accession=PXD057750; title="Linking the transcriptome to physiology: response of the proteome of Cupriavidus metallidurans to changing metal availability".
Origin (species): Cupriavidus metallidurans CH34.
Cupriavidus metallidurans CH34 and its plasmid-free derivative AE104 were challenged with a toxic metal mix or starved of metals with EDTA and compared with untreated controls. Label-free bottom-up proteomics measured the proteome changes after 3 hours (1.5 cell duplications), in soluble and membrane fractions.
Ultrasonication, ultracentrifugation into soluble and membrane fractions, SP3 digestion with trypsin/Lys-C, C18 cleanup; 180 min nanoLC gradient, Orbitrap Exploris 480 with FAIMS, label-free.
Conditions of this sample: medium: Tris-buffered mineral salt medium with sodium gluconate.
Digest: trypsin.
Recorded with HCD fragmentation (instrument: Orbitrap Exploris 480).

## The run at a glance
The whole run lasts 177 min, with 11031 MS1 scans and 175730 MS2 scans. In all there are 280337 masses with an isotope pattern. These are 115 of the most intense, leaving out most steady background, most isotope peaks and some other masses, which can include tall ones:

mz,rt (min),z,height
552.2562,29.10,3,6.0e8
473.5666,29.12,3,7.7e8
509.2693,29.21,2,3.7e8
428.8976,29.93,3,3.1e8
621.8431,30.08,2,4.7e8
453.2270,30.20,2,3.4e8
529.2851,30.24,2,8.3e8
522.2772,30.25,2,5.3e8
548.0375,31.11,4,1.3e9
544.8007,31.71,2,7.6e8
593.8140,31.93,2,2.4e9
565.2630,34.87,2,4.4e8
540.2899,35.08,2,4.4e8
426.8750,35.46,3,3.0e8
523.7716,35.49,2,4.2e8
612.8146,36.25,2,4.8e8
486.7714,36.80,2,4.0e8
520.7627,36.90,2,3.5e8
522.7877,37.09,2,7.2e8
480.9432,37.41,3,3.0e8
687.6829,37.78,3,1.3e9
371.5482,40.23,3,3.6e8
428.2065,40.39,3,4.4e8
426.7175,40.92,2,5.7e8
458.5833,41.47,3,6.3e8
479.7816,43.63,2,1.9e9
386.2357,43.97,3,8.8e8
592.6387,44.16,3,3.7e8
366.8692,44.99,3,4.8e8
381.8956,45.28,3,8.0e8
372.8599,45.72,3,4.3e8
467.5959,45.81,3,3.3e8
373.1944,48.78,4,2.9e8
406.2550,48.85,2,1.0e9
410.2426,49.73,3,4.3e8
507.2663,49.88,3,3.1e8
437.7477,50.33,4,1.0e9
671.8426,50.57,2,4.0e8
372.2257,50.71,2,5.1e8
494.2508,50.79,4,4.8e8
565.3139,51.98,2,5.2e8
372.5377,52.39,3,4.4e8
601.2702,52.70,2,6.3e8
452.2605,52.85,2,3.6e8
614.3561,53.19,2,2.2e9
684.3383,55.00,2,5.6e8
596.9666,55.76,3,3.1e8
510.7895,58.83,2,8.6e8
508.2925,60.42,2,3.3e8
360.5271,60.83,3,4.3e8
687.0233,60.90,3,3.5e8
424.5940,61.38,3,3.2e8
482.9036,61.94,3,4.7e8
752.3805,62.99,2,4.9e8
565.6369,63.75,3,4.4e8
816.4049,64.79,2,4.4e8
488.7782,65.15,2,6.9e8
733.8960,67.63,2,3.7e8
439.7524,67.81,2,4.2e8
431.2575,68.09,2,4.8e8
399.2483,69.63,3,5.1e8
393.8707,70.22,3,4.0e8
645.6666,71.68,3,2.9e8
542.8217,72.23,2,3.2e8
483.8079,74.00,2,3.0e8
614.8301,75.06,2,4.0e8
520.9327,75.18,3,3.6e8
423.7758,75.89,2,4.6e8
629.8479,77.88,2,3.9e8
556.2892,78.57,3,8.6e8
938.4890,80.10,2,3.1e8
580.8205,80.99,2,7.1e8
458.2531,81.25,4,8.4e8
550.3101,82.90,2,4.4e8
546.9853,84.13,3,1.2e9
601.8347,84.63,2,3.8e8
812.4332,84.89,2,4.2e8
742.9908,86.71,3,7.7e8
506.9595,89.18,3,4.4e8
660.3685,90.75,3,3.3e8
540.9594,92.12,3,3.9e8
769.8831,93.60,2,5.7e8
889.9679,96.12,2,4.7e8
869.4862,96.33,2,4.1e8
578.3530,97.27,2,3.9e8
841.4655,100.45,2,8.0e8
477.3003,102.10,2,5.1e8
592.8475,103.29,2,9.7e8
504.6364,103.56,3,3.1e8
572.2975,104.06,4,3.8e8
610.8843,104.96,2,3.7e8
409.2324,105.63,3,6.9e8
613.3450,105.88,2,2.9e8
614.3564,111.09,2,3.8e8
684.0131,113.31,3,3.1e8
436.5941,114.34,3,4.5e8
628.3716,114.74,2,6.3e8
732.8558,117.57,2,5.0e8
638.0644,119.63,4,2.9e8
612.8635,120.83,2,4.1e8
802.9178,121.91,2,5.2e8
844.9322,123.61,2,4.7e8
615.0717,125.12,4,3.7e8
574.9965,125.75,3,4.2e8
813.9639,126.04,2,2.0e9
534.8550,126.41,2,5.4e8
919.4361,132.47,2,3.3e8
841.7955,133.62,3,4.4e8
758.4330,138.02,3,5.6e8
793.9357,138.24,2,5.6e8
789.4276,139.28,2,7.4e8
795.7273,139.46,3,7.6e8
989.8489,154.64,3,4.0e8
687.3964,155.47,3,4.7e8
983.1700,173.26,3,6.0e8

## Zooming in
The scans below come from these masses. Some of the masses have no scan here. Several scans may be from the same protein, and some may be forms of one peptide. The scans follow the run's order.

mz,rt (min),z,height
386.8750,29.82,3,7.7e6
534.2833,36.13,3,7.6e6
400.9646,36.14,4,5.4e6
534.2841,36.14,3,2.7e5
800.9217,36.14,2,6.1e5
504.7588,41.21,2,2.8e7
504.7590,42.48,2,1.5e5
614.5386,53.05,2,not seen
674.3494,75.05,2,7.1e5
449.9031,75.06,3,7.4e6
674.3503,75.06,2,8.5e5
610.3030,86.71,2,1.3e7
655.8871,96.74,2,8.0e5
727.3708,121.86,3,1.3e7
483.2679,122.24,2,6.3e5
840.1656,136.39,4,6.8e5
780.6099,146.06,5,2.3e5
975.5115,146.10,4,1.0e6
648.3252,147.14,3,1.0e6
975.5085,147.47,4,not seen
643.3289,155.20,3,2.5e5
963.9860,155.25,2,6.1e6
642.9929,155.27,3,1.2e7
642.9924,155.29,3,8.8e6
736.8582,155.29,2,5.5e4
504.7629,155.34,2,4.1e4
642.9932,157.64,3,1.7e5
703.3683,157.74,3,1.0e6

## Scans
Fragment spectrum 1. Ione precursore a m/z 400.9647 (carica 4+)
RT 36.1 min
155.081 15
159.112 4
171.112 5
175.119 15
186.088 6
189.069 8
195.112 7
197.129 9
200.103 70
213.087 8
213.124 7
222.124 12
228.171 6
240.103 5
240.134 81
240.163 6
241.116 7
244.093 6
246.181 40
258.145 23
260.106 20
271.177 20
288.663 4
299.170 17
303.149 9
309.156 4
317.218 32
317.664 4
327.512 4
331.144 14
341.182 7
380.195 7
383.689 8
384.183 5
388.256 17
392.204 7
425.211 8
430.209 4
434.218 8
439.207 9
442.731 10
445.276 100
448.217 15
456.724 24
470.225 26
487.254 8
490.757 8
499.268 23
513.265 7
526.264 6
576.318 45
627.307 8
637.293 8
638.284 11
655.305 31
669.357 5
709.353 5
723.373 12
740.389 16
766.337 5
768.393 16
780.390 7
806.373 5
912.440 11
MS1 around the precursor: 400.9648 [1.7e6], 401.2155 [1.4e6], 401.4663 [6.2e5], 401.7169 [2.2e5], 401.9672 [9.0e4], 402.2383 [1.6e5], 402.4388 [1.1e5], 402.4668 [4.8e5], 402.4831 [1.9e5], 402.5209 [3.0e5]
Sequence: KEPDKANEIMGAAVK 99%
Protein: Taurine ABC-type transporter, periplasmic component (tauA, Q1LJE4)
Fragment matches: 159.112 (y3(2+)), 171.112 (int AV), 186.088 (int AN), 189.069 (int MG), 200.103 (int GAA), 213.087 (int PD), 228.171 (y2-H2O), 240.134 (b2-H2O), 241.116 (b2-NH3), 244.093 (int NE), 246.181 (y2), 258.145 (b2), 260.106 (int MGA), 288.663 (y6(2+)), 299.170 (int GAAV), 317.218 (y3), 331.144 (int MGAA), 341.182 (int PDK), 383.689 (b7-NH3(2+)), 388.256 (y4), 392.204 (b7(2+)), 445.276 (y5), 448.217 (b8-NH3(2+)), 456.724 (b8(2+)), 470.225 (b4), 513.265 (b9(2+)), 526.264 (int PDKAN), 576.318 (y6), 655.305 (int PDKANE), 669.357 (b6), 912.440 (b8)

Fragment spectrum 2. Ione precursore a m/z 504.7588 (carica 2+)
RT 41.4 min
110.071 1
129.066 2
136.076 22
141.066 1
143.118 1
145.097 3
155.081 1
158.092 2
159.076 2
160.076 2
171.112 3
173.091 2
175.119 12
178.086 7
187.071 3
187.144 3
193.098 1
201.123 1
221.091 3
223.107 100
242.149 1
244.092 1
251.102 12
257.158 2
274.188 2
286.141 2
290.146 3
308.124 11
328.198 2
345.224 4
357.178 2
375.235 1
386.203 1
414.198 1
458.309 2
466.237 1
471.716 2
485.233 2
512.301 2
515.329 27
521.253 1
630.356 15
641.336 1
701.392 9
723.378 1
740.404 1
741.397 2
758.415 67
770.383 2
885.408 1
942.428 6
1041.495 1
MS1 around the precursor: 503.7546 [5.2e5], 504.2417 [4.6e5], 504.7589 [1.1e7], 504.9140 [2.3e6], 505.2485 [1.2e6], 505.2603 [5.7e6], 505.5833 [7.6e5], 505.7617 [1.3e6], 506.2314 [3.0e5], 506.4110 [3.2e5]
Sequence: SYGADGLAVR 99%
Protein: Taurine ABC-type transporter, periplasmic component (tauA, Q1LJE4)
Fragment matches: 129.066 (int GA), 136.076 (immonium Y), 143.118 (int GL-CO), 158.092 (y1-NH3), 159.076 (int AD-CO), 171.112 (int GL), 175.119 (y1), 187.071 (int AD), 193.098 (int YG-CO), 221.091 (int YG), 223.107 (a2), 242.149 (int GLA), 244.092 (int GAD), 251.102 (b2), 257.158 (y2-NH3), 274.188 (y2), 286.141 (int DGL), 308.124 (b3), 328.198 (y3-NH3), 345.224 (y3), 357.178 (int ADGL), 458.309 (y4), 515.329 (y5), 630.356 (y6), 701.392 (y7), 740.404 (y8-H2O), 758.415 (y8)

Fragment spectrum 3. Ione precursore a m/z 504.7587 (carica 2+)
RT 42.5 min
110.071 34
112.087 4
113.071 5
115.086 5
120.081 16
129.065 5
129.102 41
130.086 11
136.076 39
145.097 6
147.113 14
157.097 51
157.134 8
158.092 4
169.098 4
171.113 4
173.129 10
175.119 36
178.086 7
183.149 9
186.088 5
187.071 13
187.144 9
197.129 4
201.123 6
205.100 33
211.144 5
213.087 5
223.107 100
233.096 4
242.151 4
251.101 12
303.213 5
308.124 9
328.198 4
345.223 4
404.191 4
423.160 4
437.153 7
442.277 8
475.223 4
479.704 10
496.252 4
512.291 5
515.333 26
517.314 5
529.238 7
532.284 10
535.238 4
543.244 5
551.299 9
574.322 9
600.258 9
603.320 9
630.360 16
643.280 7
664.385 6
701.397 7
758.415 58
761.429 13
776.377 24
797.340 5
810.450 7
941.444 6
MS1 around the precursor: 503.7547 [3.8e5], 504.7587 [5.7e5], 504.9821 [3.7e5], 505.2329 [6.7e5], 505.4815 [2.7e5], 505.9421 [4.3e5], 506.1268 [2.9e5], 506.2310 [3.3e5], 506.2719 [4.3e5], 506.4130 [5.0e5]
Same precursor as scan 2. The peaks in common include scan 2's b2, b3, y1, y3, y5, y6, y7 and y8.
Sequence: SYGADGLAVR 99%
Protein: Taurine ABC-type transporter, periplasmic component (tauA, Q1LJE4)
Fragment matches: 112.087 (immonium R-NH3), 136.076 (immonium Y), 158.092 (y1-NH3), 175.119 (y1), 223.107 (a2), 233.096 (b2-H2O), 242.151 (int GLA), 251.101 (b2), 308.124 (b3), 328.198 (y3-NH3), 345.223 (y3), 496.252 (p-NH3(2+)), 515.333 (y5), 630.360 (y6), 701.397 (y7), 758.415 (y8)

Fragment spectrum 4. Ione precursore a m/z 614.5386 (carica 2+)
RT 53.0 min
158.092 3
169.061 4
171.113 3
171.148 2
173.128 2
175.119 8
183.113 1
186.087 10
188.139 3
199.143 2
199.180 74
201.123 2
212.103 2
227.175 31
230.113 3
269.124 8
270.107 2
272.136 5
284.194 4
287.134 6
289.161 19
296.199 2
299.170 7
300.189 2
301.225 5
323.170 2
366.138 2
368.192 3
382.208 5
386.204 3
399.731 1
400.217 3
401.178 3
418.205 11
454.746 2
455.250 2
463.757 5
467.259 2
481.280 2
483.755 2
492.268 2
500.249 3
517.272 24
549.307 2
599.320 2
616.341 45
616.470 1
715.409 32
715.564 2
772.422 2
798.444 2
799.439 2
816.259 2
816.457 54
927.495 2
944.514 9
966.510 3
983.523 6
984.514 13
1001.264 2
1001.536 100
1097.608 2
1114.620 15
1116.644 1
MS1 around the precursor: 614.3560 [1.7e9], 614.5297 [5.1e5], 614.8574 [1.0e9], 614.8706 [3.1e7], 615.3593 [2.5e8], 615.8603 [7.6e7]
Sequence: no peptide assigned
Several fragments fit a peptide of similar m/z: ILGQTVVVENR/2 at m/z 614.36, with 175.119 (y1), 227.175 (b2), 284.194 (b3), 289.161 (y2), 418.205 (y3), 517.272 (y4), 616.341 (y5), 715.409 (y6), 816.457 (y7), 944.514 (y8), 1001.536 (y9), 1114.620 (y10)

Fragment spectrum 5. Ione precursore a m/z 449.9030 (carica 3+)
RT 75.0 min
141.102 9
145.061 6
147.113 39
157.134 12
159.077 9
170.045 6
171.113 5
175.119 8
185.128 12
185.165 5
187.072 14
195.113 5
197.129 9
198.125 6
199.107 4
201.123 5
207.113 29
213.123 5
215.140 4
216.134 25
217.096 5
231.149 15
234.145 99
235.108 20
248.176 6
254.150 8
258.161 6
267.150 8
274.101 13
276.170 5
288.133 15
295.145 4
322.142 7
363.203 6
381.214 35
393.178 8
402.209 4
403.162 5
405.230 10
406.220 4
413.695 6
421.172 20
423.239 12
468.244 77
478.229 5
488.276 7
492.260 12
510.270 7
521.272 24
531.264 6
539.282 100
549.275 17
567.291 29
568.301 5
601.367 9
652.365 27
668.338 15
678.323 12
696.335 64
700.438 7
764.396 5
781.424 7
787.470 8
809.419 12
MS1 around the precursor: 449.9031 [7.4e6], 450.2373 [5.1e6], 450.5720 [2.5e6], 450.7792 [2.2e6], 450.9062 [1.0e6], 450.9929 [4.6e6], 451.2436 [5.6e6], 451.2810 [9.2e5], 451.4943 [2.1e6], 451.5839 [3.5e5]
Sequence: KFFSGELASFSK 99%
Protein: Taurine ABC-type transporter, periplasmic component (tauA, Q1LJE4)
Fragment matches: 145.061 (int SG), 147.113 (y1), 157.134 (int LA-CO), 159.077 (int AS), 185.128 (int LA), 187.072 (int GE), 207.113 (int FS-CO), 216.134 (y2-H2O), 217.096 (int FS-H2O), 234.145 (y2), 235.108 (int FS), 248.176 (a2), 258.161 (b2-H2O), 267.150 (int FF-CO), 274.101 (int SGE), 276.170 (b2), 295.145 (int FF), 322.142 (int SFS), 363.203 (y3-H2O), 381.214 (y3), 393.178 (int ASFS), 405.230 (b3-H2O), 421.172 (int FSGE), 423.239 (b3), 468.244 (y4), 492.260 (b4-H2O), 510.270 (b4), 521.272 (y5-H2O), 539.282 (y5), 567.291 (b5), 652.365 (y6), 668.338 (a6), 678.323 (b6-H2O), 696.335 (b6), 781.424 (a7), 809.419 (b7)

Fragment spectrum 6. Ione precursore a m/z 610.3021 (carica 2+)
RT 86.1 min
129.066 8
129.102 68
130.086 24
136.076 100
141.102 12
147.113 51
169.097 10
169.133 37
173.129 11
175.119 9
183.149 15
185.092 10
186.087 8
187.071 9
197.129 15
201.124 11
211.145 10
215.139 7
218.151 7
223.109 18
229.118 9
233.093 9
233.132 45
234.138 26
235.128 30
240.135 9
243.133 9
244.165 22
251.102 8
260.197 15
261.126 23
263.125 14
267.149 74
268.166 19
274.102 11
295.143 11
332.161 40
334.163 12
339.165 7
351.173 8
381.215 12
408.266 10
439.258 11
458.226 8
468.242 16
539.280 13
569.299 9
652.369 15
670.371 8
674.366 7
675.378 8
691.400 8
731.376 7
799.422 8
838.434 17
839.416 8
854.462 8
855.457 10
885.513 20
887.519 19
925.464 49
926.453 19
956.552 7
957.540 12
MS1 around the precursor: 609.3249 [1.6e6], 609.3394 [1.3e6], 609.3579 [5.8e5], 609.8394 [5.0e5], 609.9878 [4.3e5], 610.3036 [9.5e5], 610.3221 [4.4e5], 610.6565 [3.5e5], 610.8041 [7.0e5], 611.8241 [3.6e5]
Relative to scan 5, the neutral mass is about 128.10 Da lighter. Shared peaks include scan 5's y1, y3, y4, y5 and y6. Moved by the same mass: that scan's b3 to 295.143 (b2 here).
Sequence: FFSGELASFSK 99%
Protein: Taurine ABC-type transporter, periplasmic component (tauA, Q1LJE4)
Fragment matches: 129.102 (y1-H2O), 130.086 (y1-NH3), 147.113 (y1), 267.149 (a2), 274.102 (int SGE), 295.143 (b2), 381.215 (y3), 468.242 (y4), 539.280 (y5), 652.369 (y6), 838.434 (y8), 925.464 (y9)

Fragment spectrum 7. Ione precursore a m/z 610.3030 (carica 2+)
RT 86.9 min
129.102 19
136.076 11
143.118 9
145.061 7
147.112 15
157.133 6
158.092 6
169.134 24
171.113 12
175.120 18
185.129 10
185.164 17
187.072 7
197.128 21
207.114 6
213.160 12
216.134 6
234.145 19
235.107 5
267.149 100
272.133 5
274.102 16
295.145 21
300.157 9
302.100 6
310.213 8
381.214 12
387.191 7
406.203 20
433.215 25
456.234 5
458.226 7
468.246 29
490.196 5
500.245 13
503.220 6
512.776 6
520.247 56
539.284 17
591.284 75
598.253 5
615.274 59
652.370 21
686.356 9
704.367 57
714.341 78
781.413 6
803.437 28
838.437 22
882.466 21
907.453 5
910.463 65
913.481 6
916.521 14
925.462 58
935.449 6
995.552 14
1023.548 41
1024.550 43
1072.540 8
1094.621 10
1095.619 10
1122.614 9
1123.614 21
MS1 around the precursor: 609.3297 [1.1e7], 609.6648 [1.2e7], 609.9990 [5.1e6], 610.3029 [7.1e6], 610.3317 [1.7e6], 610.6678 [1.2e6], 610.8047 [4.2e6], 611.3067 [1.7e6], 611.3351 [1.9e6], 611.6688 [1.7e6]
The same precursor as scan 6. Recurring here: that scan's b2, y1, y3, y4, y5, y6, y8 and y9.
Sequence: FFSGELASFSK 99%
Protein: Taurine ABC-type transporter, periplasmic component (tauA, Q1LJE4)
Fragment matches: 129.102 (y1-H2O), 147.112 (y1), 216.134 (y2-H2O), 234.145 (y2), 267.149 (a2), 295.145 (b2), 300.157 (int GEL), 381.214 (y3), 387.191 (int SGEL), 468.246 (y4), 539.284 (y5), 652.370 (y6), 781.413 (y7), 838.437 (y8), 907.453 (y9-H2O), 925.462 (y9), 1072.540 (y10)
Likely interfering peptide: RVEDDVPVLVIASGSNR/3 at m/z 609.33, with 175.120 (y1), 433.215 (y4), 500.245 (b4), 520.247 (y5), 591.284 (y6), 615.274 (b5), 704.367 (y7), 714.341 (b6), 803.437 (y8), 910.463 (b8), 916.521 (y9), 1023.548 (b9), 1122.614 (b10)

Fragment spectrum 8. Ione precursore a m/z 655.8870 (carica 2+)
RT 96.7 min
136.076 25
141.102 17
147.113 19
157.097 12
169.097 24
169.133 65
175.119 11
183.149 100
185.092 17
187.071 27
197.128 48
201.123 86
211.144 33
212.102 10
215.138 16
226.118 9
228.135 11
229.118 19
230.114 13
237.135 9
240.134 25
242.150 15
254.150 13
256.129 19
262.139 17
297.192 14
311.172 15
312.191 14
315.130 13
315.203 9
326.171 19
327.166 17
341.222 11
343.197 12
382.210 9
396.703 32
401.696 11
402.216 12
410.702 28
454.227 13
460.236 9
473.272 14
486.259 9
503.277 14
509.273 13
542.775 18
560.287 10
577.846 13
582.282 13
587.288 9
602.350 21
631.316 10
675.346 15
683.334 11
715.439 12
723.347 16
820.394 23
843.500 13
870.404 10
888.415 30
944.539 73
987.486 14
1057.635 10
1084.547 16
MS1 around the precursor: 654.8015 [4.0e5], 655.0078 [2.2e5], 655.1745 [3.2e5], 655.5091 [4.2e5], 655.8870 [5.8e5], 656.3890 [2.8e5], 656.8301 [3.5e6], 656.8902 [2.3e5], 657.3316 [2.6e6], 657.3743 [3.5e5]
Sequence: GVPITQIVQLDK 99%
Protein: Taurine ABC-type transporter, periplasmic component (tauA, Q1LJE4)
Fragment matches: 147.113 (y1), 157.097 (b2), 254.150 (b3), 262.139 (y2), 486.259 (y4-NH3), 503.277 (y4), 577.846 (y10(2+)), 602.350 (y5), 715.439 (y6), 843.500 (y7), 944.539 (y8)

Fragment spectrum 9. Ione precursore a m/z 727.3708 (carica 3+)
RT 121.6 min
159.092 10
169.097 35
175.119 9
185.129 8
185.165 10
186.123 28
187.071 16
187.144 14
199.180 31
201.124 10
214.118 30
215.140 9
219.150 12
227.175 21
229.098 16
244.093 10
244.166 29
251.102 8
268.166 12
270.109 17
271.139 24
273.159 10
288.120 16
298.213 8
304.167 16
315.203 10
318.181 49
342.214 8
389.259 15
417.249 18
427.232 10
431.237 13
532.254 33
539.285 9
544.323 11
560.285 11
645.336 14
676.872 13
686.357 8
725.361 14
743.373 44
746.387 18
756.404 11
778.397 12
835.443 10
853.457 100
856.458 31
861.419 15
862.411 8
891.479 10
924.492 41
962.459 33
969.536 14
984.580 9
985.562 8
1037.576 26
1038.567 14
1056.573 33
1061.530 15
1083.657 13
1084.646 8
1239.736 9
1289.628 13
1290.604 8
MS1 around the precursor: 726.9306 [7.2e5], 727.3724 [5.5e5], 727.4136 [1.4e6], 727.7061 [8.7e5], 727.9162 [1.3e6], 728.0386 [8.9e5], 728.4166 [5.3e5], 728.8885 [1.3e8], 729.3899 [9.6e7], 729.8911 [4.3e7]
Sequence: ILATTLDYPMVTDTLGC(+57.02)APK 99%
Protein: Taurine ABC-type transporter, periplasmic component (tauA, Q1LJE4)
Fragment matches: 199.180 (a2), 227.175 (b2), 244.166 (y2), 298.213 (b3), 315.203 (y3), 532.254 (y5), 645.336 (y6), 746.387 (y7), 861.419 (y8), 891.479 (b8), 962.459 (y9), 1061.530 (y10), 1289.628 (y12)

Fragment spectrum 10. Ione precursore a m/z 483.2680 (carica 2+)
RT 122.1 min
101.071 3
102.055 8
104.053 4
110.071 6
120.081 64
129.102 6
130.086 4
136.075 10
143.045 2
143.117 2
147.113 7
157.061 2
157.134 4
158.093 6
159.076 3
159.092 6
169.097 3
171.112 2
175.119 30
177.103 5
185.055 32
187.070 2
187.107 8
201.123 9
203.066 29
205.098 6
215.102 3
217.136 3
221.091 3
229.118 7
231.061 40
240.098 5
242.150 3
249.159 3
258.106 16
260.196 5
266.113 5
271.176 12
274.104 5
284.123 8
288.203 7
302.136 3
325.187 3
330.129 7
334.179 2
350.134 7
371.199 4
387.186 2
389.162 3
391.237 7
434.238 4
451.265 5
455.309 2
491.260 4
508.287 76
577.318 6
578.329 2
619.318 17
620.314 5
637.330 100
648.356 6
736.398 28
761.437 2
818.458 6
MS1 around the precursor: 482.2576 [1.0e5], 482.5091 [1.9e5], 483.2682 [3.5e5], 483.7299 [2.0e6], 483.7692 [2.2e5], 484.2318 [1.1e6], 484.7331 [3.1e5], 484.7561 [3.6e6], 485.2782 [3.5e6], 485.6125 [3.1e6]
Sequence: FGLAWMLK 98%
Protein: Taurine ABC-type transporter, periplasmic component (tauA, Q1LJE4)
Fragment matches: 104.053 (immonium M), 120.081 (immonium F), 129.102 (y1-H2O), 130.086 (y1-NH3), 147.113 (y1), 159.092 (immonium W), 177.103 (a2), 205.098 (b2), 260.196 (y2), 391.237 (y3), 577.318 (y4), 648.356 (y5), 761.437 (y6), 818.458 (y7)

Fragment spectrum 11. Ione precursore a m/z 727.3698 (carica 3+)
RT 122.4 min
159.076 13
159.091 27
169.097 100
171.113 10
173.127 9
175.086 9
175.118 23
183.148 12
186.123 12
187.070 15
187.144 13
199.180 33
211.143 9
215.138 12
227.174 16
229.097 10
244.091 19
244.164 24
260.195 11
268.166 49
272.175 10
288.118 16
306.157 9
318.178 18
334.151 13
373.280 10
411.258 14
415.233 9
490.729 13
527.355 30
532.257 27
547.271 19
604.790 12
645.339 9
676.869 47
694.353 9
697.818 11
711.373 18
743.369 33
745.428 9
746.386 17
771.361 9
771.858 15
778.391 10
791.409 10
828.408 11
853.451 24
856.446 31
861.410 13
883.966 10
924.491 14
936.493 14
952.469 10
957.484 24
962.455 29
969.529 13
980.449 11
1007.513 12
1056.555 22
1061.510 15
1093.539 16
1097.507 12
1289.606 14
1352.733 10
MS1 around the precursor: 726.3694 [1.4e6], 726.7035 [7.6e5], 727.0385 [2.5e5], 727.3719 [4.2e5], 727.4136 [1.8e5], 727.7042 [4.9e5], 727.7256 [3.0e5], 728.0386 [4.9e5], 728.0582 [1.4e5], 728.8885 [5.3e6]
The same precursor as scan 9. Shared peaks include that scan's y2, y5, y6, y7, y8, y9, y10 and y12.
Sequence: ILATTLDYPMVTDTLGC(+57.02)APK 90%
Protein: Taurine ABC-type transporter, periplasmic component (tauA, Q1LJE4)
Fragment matches: 199.180 (a2), 227.174 (b2), 244.164 (y2), 532.257 (y5), 645.339 (y6), 746.386 (y7), 861.410 (y8), 962.455 (y9), 1061.510 (y10), 1289.606 (y12)

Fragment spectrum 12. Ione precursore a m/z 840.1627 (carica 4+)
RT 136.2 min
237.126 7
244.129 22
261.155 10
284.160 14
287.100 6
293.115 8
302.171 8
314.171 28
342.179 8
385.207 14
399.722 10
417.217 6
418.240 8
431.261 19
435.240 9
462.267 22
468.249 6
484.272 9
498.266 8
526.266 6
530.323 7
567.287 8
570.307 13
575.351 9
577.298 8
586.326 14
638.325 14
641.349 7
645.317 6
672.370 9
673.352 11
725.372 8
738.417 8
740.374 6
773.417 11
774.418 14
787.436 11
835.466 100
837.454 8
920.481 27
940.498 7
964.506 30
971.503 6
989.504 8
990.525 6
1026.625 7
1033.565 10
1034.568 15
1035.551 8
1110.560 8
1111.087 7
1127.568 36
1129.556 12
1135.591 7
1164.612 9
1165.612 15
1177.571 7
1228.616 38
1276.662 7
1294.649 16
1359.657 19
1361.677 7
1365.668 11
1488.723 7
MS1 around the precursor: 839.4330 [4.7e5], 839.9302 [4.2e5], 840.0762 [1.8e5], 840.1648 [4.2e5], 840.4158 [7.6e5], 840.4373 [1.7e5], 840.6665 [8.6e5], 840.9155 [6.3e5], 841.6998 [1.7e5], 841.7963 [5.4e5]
Sequence: VTTLSPQAAAQAFVAGQNDGAMTYEPYLSTVR 90%
Protein: Taurine ABC-type transporter, periplasmic component (tauA, Q1LJE4)
Fragment matches: 284.160 (b3-H2O), 287.100 (int NDG), 302.171 (b3), 342.179 (int QAAA), 418.240 (y7(2+)), 462.267 (y4), 484.272 (b5-H2O), 567.287 (int PQAAAQ), 575.351 (y5), 738.417 (y6), 835.466 (y7), 940.498 (b10), 964.506 (y8), 1127.568 (y9), 1228.616 (y10), 1359.657 (y11)

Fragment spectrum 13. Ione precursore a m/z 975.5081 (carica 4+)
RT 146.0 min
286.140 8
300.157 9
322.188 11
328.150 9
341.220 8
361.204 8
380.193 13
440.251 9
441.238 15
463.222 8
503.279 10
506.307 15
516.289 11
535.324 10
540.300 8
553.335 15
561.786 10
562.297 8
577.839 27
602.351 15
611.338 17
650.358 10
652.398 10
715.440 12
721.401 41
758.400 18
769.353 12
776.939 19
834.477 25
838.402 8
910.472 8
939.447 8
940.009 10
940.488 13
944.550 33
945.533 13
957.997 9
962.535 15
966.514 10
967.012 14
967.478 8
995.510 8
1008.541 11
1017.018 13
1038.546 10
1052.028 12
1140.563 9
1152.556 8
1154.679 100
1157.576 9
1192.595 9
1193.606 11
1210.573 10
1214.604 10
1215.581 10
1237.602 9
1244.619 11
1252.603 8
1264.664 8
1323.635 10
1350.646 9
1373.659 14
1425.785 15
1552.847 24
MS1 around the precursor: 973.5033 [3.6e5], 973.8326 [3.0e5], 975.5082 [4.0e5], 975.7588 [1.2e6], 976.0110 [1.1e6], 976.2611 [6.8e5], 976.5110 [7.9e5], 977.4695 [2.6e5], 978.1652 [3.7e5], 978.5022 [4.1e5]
Relative to scan 8, the neutral mass is about 2588.24 Da heavier. The peaks in common include scan 8's y4, y5, y6, y8 and y10(2+).
Sequence: HLALASGAIQC(+57.02)AATTVETHVAWNAN(+0.98)GVPITQIVQLDK 90%
Protein: Taurine ABC-type transporter, periplasmic component (tauA, Q1LJE4)
Fragment matches: 322.188 (b3), 341.220 (int QIV), 361.204 (b8(2+)), 440.251 (int PITQ), 503.279 (y4), 506.307 (b5), 553.335 (int PITQI), 561.786 (b11(2+)), 577.839 (y10(2+)), 602.351 (y5), 650.358 (b7), 652.398 (int PITQIV), 715.440 (y6), 721.401 (b8), 834.477 (b9), 944.550 (y8), 945.533 (b10-NH3), 962.535 (b10), 1052.028 (b21(2+)), 1154.679 (y10), 1193.606 (b12), 1237.602 (b24(2+)), 1264.664 (b13), 1323.635 (b26(2+)), 1425.785 (y13)

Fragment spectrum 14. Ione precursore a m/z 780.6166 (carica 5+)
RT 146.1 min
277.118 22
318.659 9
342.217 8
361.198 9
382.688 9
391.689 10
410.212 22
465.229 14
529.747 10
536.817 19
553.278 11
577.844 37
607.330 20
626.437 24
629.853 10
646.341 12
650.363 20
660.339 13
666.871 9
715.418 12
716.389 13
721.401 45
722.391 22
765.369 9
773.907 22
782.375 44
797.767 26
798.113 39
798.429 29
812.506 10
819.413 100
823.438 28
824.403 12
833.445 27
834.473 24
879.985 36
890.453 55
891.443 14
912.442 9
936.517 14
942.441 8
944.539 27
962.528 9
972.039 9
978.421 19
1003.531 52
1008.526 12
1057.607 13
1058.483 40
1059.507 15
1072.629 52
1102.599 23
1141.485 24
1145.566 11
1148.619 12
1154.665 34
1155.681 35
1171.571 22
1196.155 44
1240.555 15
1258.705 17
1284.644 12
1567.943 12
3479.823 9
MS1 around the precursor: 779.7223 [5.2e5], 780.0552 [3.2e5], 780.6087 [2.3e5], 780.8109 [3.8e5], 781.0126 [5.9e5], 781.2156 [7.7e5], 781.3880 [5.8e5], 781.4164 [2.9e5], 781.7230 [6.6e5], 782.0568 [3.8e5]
Sequence: HLALASGAIQC(+57.02)AATTVETHVAWNANGVPITQIVQLDK isolated at M+1 55%; alternatively something else 45%
Protein: Taurine ABC-type transporter, periplasmic component (tauA, Q1LJE4), if the peptide is right
Fragment matches: 361.198 (b8(2+)), 553.278 (b11-NH3(2+)), 577.844 (y10(2+)), 650.363 (b7), 715.418 (y6), 721.401 (b8), 834.473 (b9), 944.539 (y8), 962.528 (b10), 1057.607 (y9), 1102.599 (y20(2+)), 1154.665 (y10)

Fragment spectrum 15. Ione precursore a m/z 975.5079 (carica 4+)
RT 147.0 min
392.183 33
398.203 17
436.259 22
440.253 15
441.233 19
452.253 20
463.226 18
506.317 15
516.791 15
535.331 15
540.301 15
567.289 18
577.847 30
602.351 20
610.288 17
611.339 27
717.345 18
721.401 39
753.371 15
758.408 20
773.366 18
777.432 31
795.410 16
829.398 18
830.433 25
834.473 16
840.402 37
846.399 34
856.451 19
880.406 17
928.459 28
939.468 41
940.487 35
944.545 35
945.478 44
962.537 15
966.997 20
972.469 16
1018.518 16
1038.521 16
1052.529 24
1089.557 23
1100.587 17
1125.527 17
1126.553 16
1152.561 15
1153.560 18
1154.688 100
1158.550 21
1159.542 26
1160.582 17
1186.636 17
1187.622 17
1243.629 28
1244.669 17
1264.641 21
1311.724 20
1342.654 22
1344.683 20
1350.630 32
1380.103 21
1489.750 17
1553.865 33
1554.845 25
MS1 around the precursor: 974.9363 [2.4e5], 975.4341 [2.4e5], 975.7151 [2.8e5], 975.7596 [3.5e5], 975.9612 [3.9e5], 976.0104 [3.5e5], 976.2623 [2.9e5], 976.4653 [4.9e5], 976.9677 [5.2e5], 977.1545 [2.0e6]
Same precursor as scan 13. Recurring here: scan 13's b8, b9, b10, b13, y5, y8, y10 and y10(2+).
Sequence: HLALASGAIQC(+57.02)AATTVETHVAWNAN(+0.98)GVPITQIVQLDK 70%; alternatively HLALASGAIQC(+57.02)AATTVETHVAWN(+0.98)ANGVPITQIVQLDK 15%; alternatively something else 15%
Protein: Taurine ABC-type transporter, periplasmic component (tauA, Q1LJE4)
Fragment matches for the leading candidate: 440.253 (int PITQ), 506.317 (b5), 577.847 (y10(2+)), 602.351 (y5), 721.401 (b8), 834.473 (b9), 944.545 (y8), 962.537 (b10), 966.997 (b19(2+)), 1154.688 (y10), 1264.641 (b13), 1344.683 (y25-H2O(2+))

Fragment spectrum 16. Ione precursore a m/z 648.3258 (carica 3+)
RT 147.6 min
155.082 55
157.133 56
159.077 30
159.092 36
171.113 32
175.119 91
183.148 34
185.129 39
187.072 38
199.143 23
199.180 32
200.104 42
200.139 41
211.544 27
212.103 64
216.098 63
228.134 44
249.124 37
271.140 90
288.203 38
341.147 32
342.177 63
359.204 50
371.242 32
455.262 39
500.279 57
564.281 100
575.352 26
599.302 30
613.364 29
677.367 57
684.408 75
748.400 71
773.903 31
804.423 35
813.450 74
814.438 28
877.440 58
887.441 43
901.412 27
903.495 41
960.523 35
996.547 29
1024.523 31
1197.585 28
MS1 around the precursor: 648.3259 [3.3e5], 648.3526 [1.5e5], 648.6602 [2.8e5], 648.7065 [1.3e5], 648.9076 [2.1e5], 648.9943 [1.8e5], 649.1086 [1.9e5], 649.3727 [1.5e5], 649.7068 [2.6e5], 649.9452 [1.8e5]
Sequence: AAQALVDSYFEALEM(+15.99)IR 99%
Protein: Taurine ABC-type transporter, periplasmic component (tauA, Q1LJE4)
Fragment matches: 175.119 (y1), 271.140 (b3), 288.203 (y2), 342.177 (b4), 371.242 (y3-CH4SO), 455.262 (b5), 500.279 (y4-CH4SO), 564.281 (y4), 613.364 (y5-CH4SO), 677.367 (y5), 684.408 (y6-CH4SO), 748.400 (y6), 813.450 (y7-CH4SO), 877.440 (y7)

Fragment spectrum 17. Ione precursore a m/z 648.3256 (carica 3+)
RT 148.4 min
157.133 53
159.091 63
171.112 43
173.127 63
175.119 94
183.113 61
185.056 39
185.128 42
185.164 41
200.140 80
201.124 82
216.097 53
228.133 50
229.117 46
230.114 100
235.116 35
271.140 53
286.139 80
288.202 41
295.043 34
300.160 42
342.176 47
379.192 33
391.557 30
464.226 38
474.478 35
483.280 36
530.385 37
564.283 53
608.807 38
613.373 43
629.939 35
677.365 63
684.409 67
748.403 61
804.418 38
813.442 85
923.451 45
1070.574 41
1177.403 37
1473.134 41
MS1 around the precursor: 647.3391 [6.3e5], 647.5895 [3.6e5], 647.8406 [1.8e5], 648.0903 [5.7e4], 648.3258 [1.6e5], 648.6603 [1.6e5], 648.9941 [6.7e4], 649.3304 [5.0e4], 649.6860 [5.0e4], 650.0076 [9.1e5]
Same precursor as scan 16. Shared peaks include scan 16's b3, b4, y1, y2, y4, y5 and y6.
Sequence: AAQALVDSYFEALEM(+15.99)IR 90%
Protein: Taurine ABC-type transporter, periplasmic component (tauA, Q1LJE4)
Fragment matches: 175.119 (y1), 271.140 (b3), 288.202 (y2), 342.176 (b4), 564.283 (y4), 677.365 (y5), 748.403 (y6), 813.442 (y7-CH4SO)

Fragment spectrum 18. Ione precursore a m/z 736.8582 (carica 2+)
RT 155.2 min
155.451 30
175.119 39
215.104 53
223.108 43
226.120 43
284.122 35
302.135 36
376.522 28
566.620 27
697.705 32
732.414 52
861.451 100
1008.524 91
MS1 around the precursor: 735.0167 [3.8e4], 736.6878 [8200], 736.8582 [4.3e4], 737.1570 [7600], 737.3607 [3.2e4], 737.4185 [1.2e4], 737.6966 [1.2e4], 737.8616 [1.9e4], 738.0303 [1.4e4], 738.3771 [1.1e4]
Sequence: VDSYFEALEMIR 99%
Protein: Taurine ABC-type transporter, periplasmic component (tauA, Q1LJE4)
Fragment matches: 175.119 (y1), 215.104 (b2), 284.122 (b3-H2O), 302.135 (b3), 732.414 (y6), 861.451 (y7), 1008.524 (y8)

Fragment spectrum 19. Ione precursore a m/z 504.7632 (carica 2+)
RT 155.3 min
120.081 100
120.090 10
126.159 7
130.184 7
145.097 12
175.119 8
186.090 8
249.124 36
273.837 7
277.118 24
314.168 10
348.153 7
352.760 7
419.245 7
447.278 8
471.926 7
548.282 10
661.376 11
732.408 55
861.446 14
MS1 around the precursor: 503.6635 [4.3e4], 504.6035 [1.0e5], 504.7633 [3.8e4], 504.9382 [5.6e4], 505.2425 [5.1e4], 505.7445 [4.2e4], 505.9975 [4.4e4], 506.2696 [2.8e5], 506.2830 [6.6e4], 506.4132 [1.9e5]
Relative to scan 18, this peptide measures about 464.19 Da lighter. The peaks in common include scan 18's y1, y6 and y7.
Sequence: FEALEMIR 99%
Protein: Taurine ABC-type transporter, periplasmic component (tauA, Q1LJE4)
Fragment matches: 120.081 (immonium F), 175.119 (y1), 249.124 (a2), 277.118 (b2), 314.168 (int EAL), 348.153 (b3), 419.245 (y3), 548.282 (y4), 661.376 (y5), 732.408 (y6), 861.446 (y7)

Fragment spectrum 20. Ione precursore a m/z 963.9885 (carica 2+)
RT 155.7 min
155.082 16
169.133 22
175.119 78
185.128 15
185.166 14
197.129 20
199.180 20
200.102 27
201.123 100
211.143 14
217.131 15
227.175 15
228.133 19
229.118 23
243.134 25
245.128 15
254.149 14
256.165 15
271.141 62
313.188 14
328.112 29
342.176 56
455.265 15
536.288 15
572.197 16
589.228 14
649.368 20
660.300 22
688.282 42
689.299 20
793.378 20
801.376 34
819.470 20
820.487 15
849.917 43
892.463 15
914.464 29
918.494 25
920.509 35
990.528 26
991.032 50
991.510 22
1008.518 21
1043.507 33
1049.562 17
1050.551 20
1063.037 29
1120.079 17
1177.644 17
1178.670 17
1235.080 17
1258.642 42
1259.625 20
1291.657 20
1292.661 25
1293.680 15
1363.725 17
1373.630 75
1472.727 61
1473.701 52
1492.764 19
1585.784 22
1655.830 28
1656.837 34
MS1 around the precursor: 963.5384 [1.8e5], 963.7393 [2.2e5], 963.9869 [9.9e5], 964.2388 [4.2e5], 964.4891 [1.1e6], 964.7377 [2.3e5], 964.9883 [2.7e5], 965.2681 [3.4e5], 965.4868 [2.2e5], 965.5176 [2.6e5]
Against scan 17, the neutral mass is about 15.99 Da lighter. Shared peaks include scan 17's b3, b4 and y1.
Sequence: AAQALVDSYFEALEMIR 90%
Protein: Taurine ABC-type transporter, periplasmic component (tauA, Q1LJE4)
Fragment matches: 175.119 (y1), 271.141 (b3), 313.188 (int QAL), 342.176 (b4), 455.265 (b5), 991.510 (y8-NH3), 1008.518 (y8), 1373.630 (y11), 1472.727 (y12), 1585.784 (y13), 1656.837 (y14)

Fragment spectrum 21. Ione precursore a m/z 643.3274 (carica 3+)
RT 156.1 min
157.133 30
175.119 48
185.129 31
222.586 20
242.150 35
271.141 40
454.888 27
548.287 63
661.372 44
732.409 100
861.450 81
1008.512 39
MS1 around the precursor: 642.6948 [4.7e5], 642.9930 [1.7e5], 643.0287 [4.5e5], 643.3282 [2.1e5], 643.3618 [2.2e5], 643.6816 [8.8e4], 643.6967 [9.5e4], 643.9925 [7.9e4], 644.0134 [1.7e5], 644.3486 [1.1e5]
Sequence: AAQALVDSYFEALEMIR isolated at M+1 90%
Protein: Taurine ABC-type transporter, periplasmic component (tauA, Q1LJE4)
Fragment matches: 157.133 (int AL-CO), 175.119 (y1), 185.129 (int AL), 271.141 (b3), 548.287 (y4), 661.372 (y5), 732.409 (y6), 861.450 (y7), 1008.512 (y8)

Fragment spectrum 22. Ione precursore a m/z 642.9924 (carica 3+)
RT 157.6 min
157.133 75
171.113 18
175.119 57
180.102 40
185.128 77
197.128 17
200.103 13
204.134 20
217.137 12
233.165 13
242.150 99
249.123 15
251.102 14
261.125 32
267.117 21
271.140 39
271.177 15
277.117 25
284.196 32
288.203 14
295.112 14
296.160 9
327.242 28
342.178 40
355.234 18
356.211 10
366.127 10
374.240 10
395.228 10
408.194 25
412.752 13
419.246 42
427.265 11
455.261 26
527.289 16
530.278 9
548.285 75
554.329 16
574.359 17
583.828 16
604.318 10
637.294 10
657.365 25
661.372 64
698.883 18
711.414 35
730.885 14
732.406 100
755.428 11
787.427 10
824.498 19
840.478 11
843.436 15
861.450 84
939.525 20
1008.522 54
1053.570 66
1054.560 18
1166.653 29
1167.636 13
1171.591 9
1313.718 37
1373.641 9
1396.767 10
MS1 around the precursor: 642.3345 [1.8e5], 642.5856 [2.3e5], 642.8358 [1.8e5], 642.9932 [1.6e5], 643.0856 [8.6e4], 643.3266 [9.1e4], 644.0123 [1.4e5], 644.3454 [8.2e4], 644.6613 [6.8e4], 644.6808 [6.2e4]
The same neutral mass as scan 20, at another charge, but 2 min later. Shared peaks include that scan's b3, b4, b5, y1, y8 and y11.
Sequence: AAQALVDSYFEALEMIR 99%
Protein: Taurine ABC-type transporter, periplasmic component (tauA, Q1LJE4)
Fragment matches: 175.119 (y1), 271.140 (b3), 271.177 (y2-NH3), 284.196 (int ALV), 288.203 (y2), 342.178 (b4), 366.127 (int DSY), 419.246 (y3), 427.265 (a5), 455.261 (b5), 530.278 (y4-H2O), 548.285 (y4), 554.329 (b6), 661.372 (y5), 732.406 (y6), 843.436 (y7-H2O), 861.450 (y7), 1008.522 (y8), 1171.591 (y9), 1373.641 (y11)

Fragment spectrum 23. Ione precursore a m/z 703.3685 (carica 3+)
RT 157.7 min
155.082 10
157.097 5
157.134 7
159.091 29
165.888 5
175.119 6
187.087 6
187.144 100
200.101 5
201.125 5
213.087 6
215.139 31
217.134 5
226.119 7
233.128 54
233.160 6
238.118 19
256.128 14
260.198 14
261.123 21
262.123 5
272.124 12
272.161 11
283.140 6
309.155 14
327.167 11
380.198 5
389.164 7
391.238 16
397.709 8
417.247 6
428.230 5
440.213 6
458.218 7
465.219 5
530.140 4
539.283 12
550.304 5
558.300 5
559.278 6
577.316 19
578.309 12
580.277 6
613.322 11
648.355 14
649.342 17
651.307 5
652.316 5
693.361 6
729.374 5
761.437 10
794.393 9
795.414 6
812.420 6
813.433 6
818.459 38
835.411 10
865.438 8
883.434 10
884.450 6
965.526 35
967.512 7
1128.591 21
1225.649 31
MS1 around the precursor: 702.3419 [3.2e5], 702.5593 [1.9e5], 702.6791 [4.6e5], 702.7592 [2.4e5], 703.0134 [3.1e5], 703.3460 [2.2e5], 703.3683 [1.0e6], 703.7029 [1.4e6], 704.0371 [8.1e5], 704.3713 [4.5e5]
Compared with scan 10, this peptide measures about 1142.56 Da heavier. The peaks in common include that scan's y2, y3, y4, y5, y6 and y7.
Sequence: TIGVDAPGTAPYFGLAWMLK 99%
Protein: Taurine ABC-type transporter, periplasmic component (tauA, Q1LJE4)
Fragment matches: 155.082 (int PG), 157.097 (int GV), 159.091 (immonium W), 187.144 (a2), 215.139 (b2), 226.119 (int APG), 233.128 (int PY-CO), 238.118 (int PGT-H2O), 256.128 (int PGT), 260.198 (y2), 261.123 (int PY), 272.124 (int GVD), 272.161 (b3), 327.167 (int APGT), 389.164 (int AWM), 391.238 (y3), 428.230 (int GLAW), 539.283 (b6-H2O), 577.316 (y4), 613.322 (y10(2+)), 648.355 (y5), 693.361 (b8-H2O), 761.437 (y6), 812.420 (b9), 818.459 (y7), 865.438 (b10-H2O), 965.526 (y8), 1128.591 (y9), 1225.649 (y10)

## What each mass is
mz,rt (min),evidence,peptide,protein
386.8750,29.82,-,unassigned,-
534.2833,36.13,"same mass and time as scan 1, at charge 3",KEPDKANEIMGAAVK,tauA
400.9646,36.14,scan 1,KEPDKANEIMGAAVK,tauA
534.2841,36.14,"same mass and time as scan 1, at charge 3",KEPDKANEIMGAAVK,tauA
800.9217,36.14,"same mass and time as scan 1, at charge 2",KEPDKANEIMGAAVK,tauA
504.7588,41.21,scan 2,SYGADGLAVR,tauA
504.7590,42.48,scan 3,SYGADGLAVR,tauA
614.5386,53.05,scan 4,unassigned,-
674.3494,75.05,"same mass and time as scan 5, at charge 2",KFFSGELASFSK,tauA
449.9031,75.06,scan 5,KFFSGELASFSK,tauA
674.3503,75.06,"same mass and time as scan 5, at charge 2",KFFSGELASFSK,tauA
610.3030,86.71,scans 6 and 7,FFSGELASFSK,tauA
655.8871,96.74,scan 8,GVPITQIVQLDK,tauA
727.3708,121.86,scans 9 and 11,ILATTLDYPMVTDTLGC(+57.02)APK,tauA
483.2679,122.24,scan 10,FGLAWMLK,tauA
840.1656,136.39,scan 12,VTTLSPQAAAQAFVAGQNDGAMTYEPYLSTVR,tauA
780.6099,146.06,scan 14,HLALASGAIQC(+57.02)AATTVETHVAWNANGVPITQIVQLDK isolated at M+1 (uncertain),"tauA, if the peptide is right"
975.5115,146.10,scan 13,HLALASGAIQC(+57.02)AATTVETHVAWNAN(+0.98)GVPITQIVQLDK,tauA
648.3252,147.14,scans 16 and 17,AAQALVDSYFEALEM(+15.99)IR,tauA
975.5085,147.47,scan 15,HLALASGAIQC(+57.02)AATTVETHVAWNAN(+0.98)GVPITQIVQLDK (uncertain),tauA
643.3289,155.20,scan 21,AAQALVDSYFEALEMIR isolated at M+1,tauA
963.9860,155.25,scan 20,AAQALVDSYFEALEMIR,tauA
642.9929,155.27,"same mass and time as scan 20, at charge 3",AAQALVDSYFEALEMIR,tauA
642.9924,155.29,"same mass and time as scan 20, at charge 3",AAQALVDSYFEALEMIR,tauA
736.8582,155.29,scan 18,VDSYFEALEMIR,tauA
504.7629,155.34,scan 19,FEALEMIR,tauA
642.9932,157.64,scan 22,AAQALVDSYFEALEMIR,tauA
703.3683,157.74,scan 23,TIGVDAPGTAPYFGLAWMLK,tauA

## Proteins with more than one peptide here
- Scans 1, 2, 3, 5, 6, 7, 8, 9, 10, 11, 12, 13, 15, 16, 17, 18, 19, 20, 21, 22 and 23: 13 peptides of Taurine ABC-type transporter, periplasmic component (tauA, Q1LJE4). These scans cover residues 69-115, 128-147, 158-189, 197-216, 224-255 and 278-289 of its 317 residues. Scan 14 may belong here too.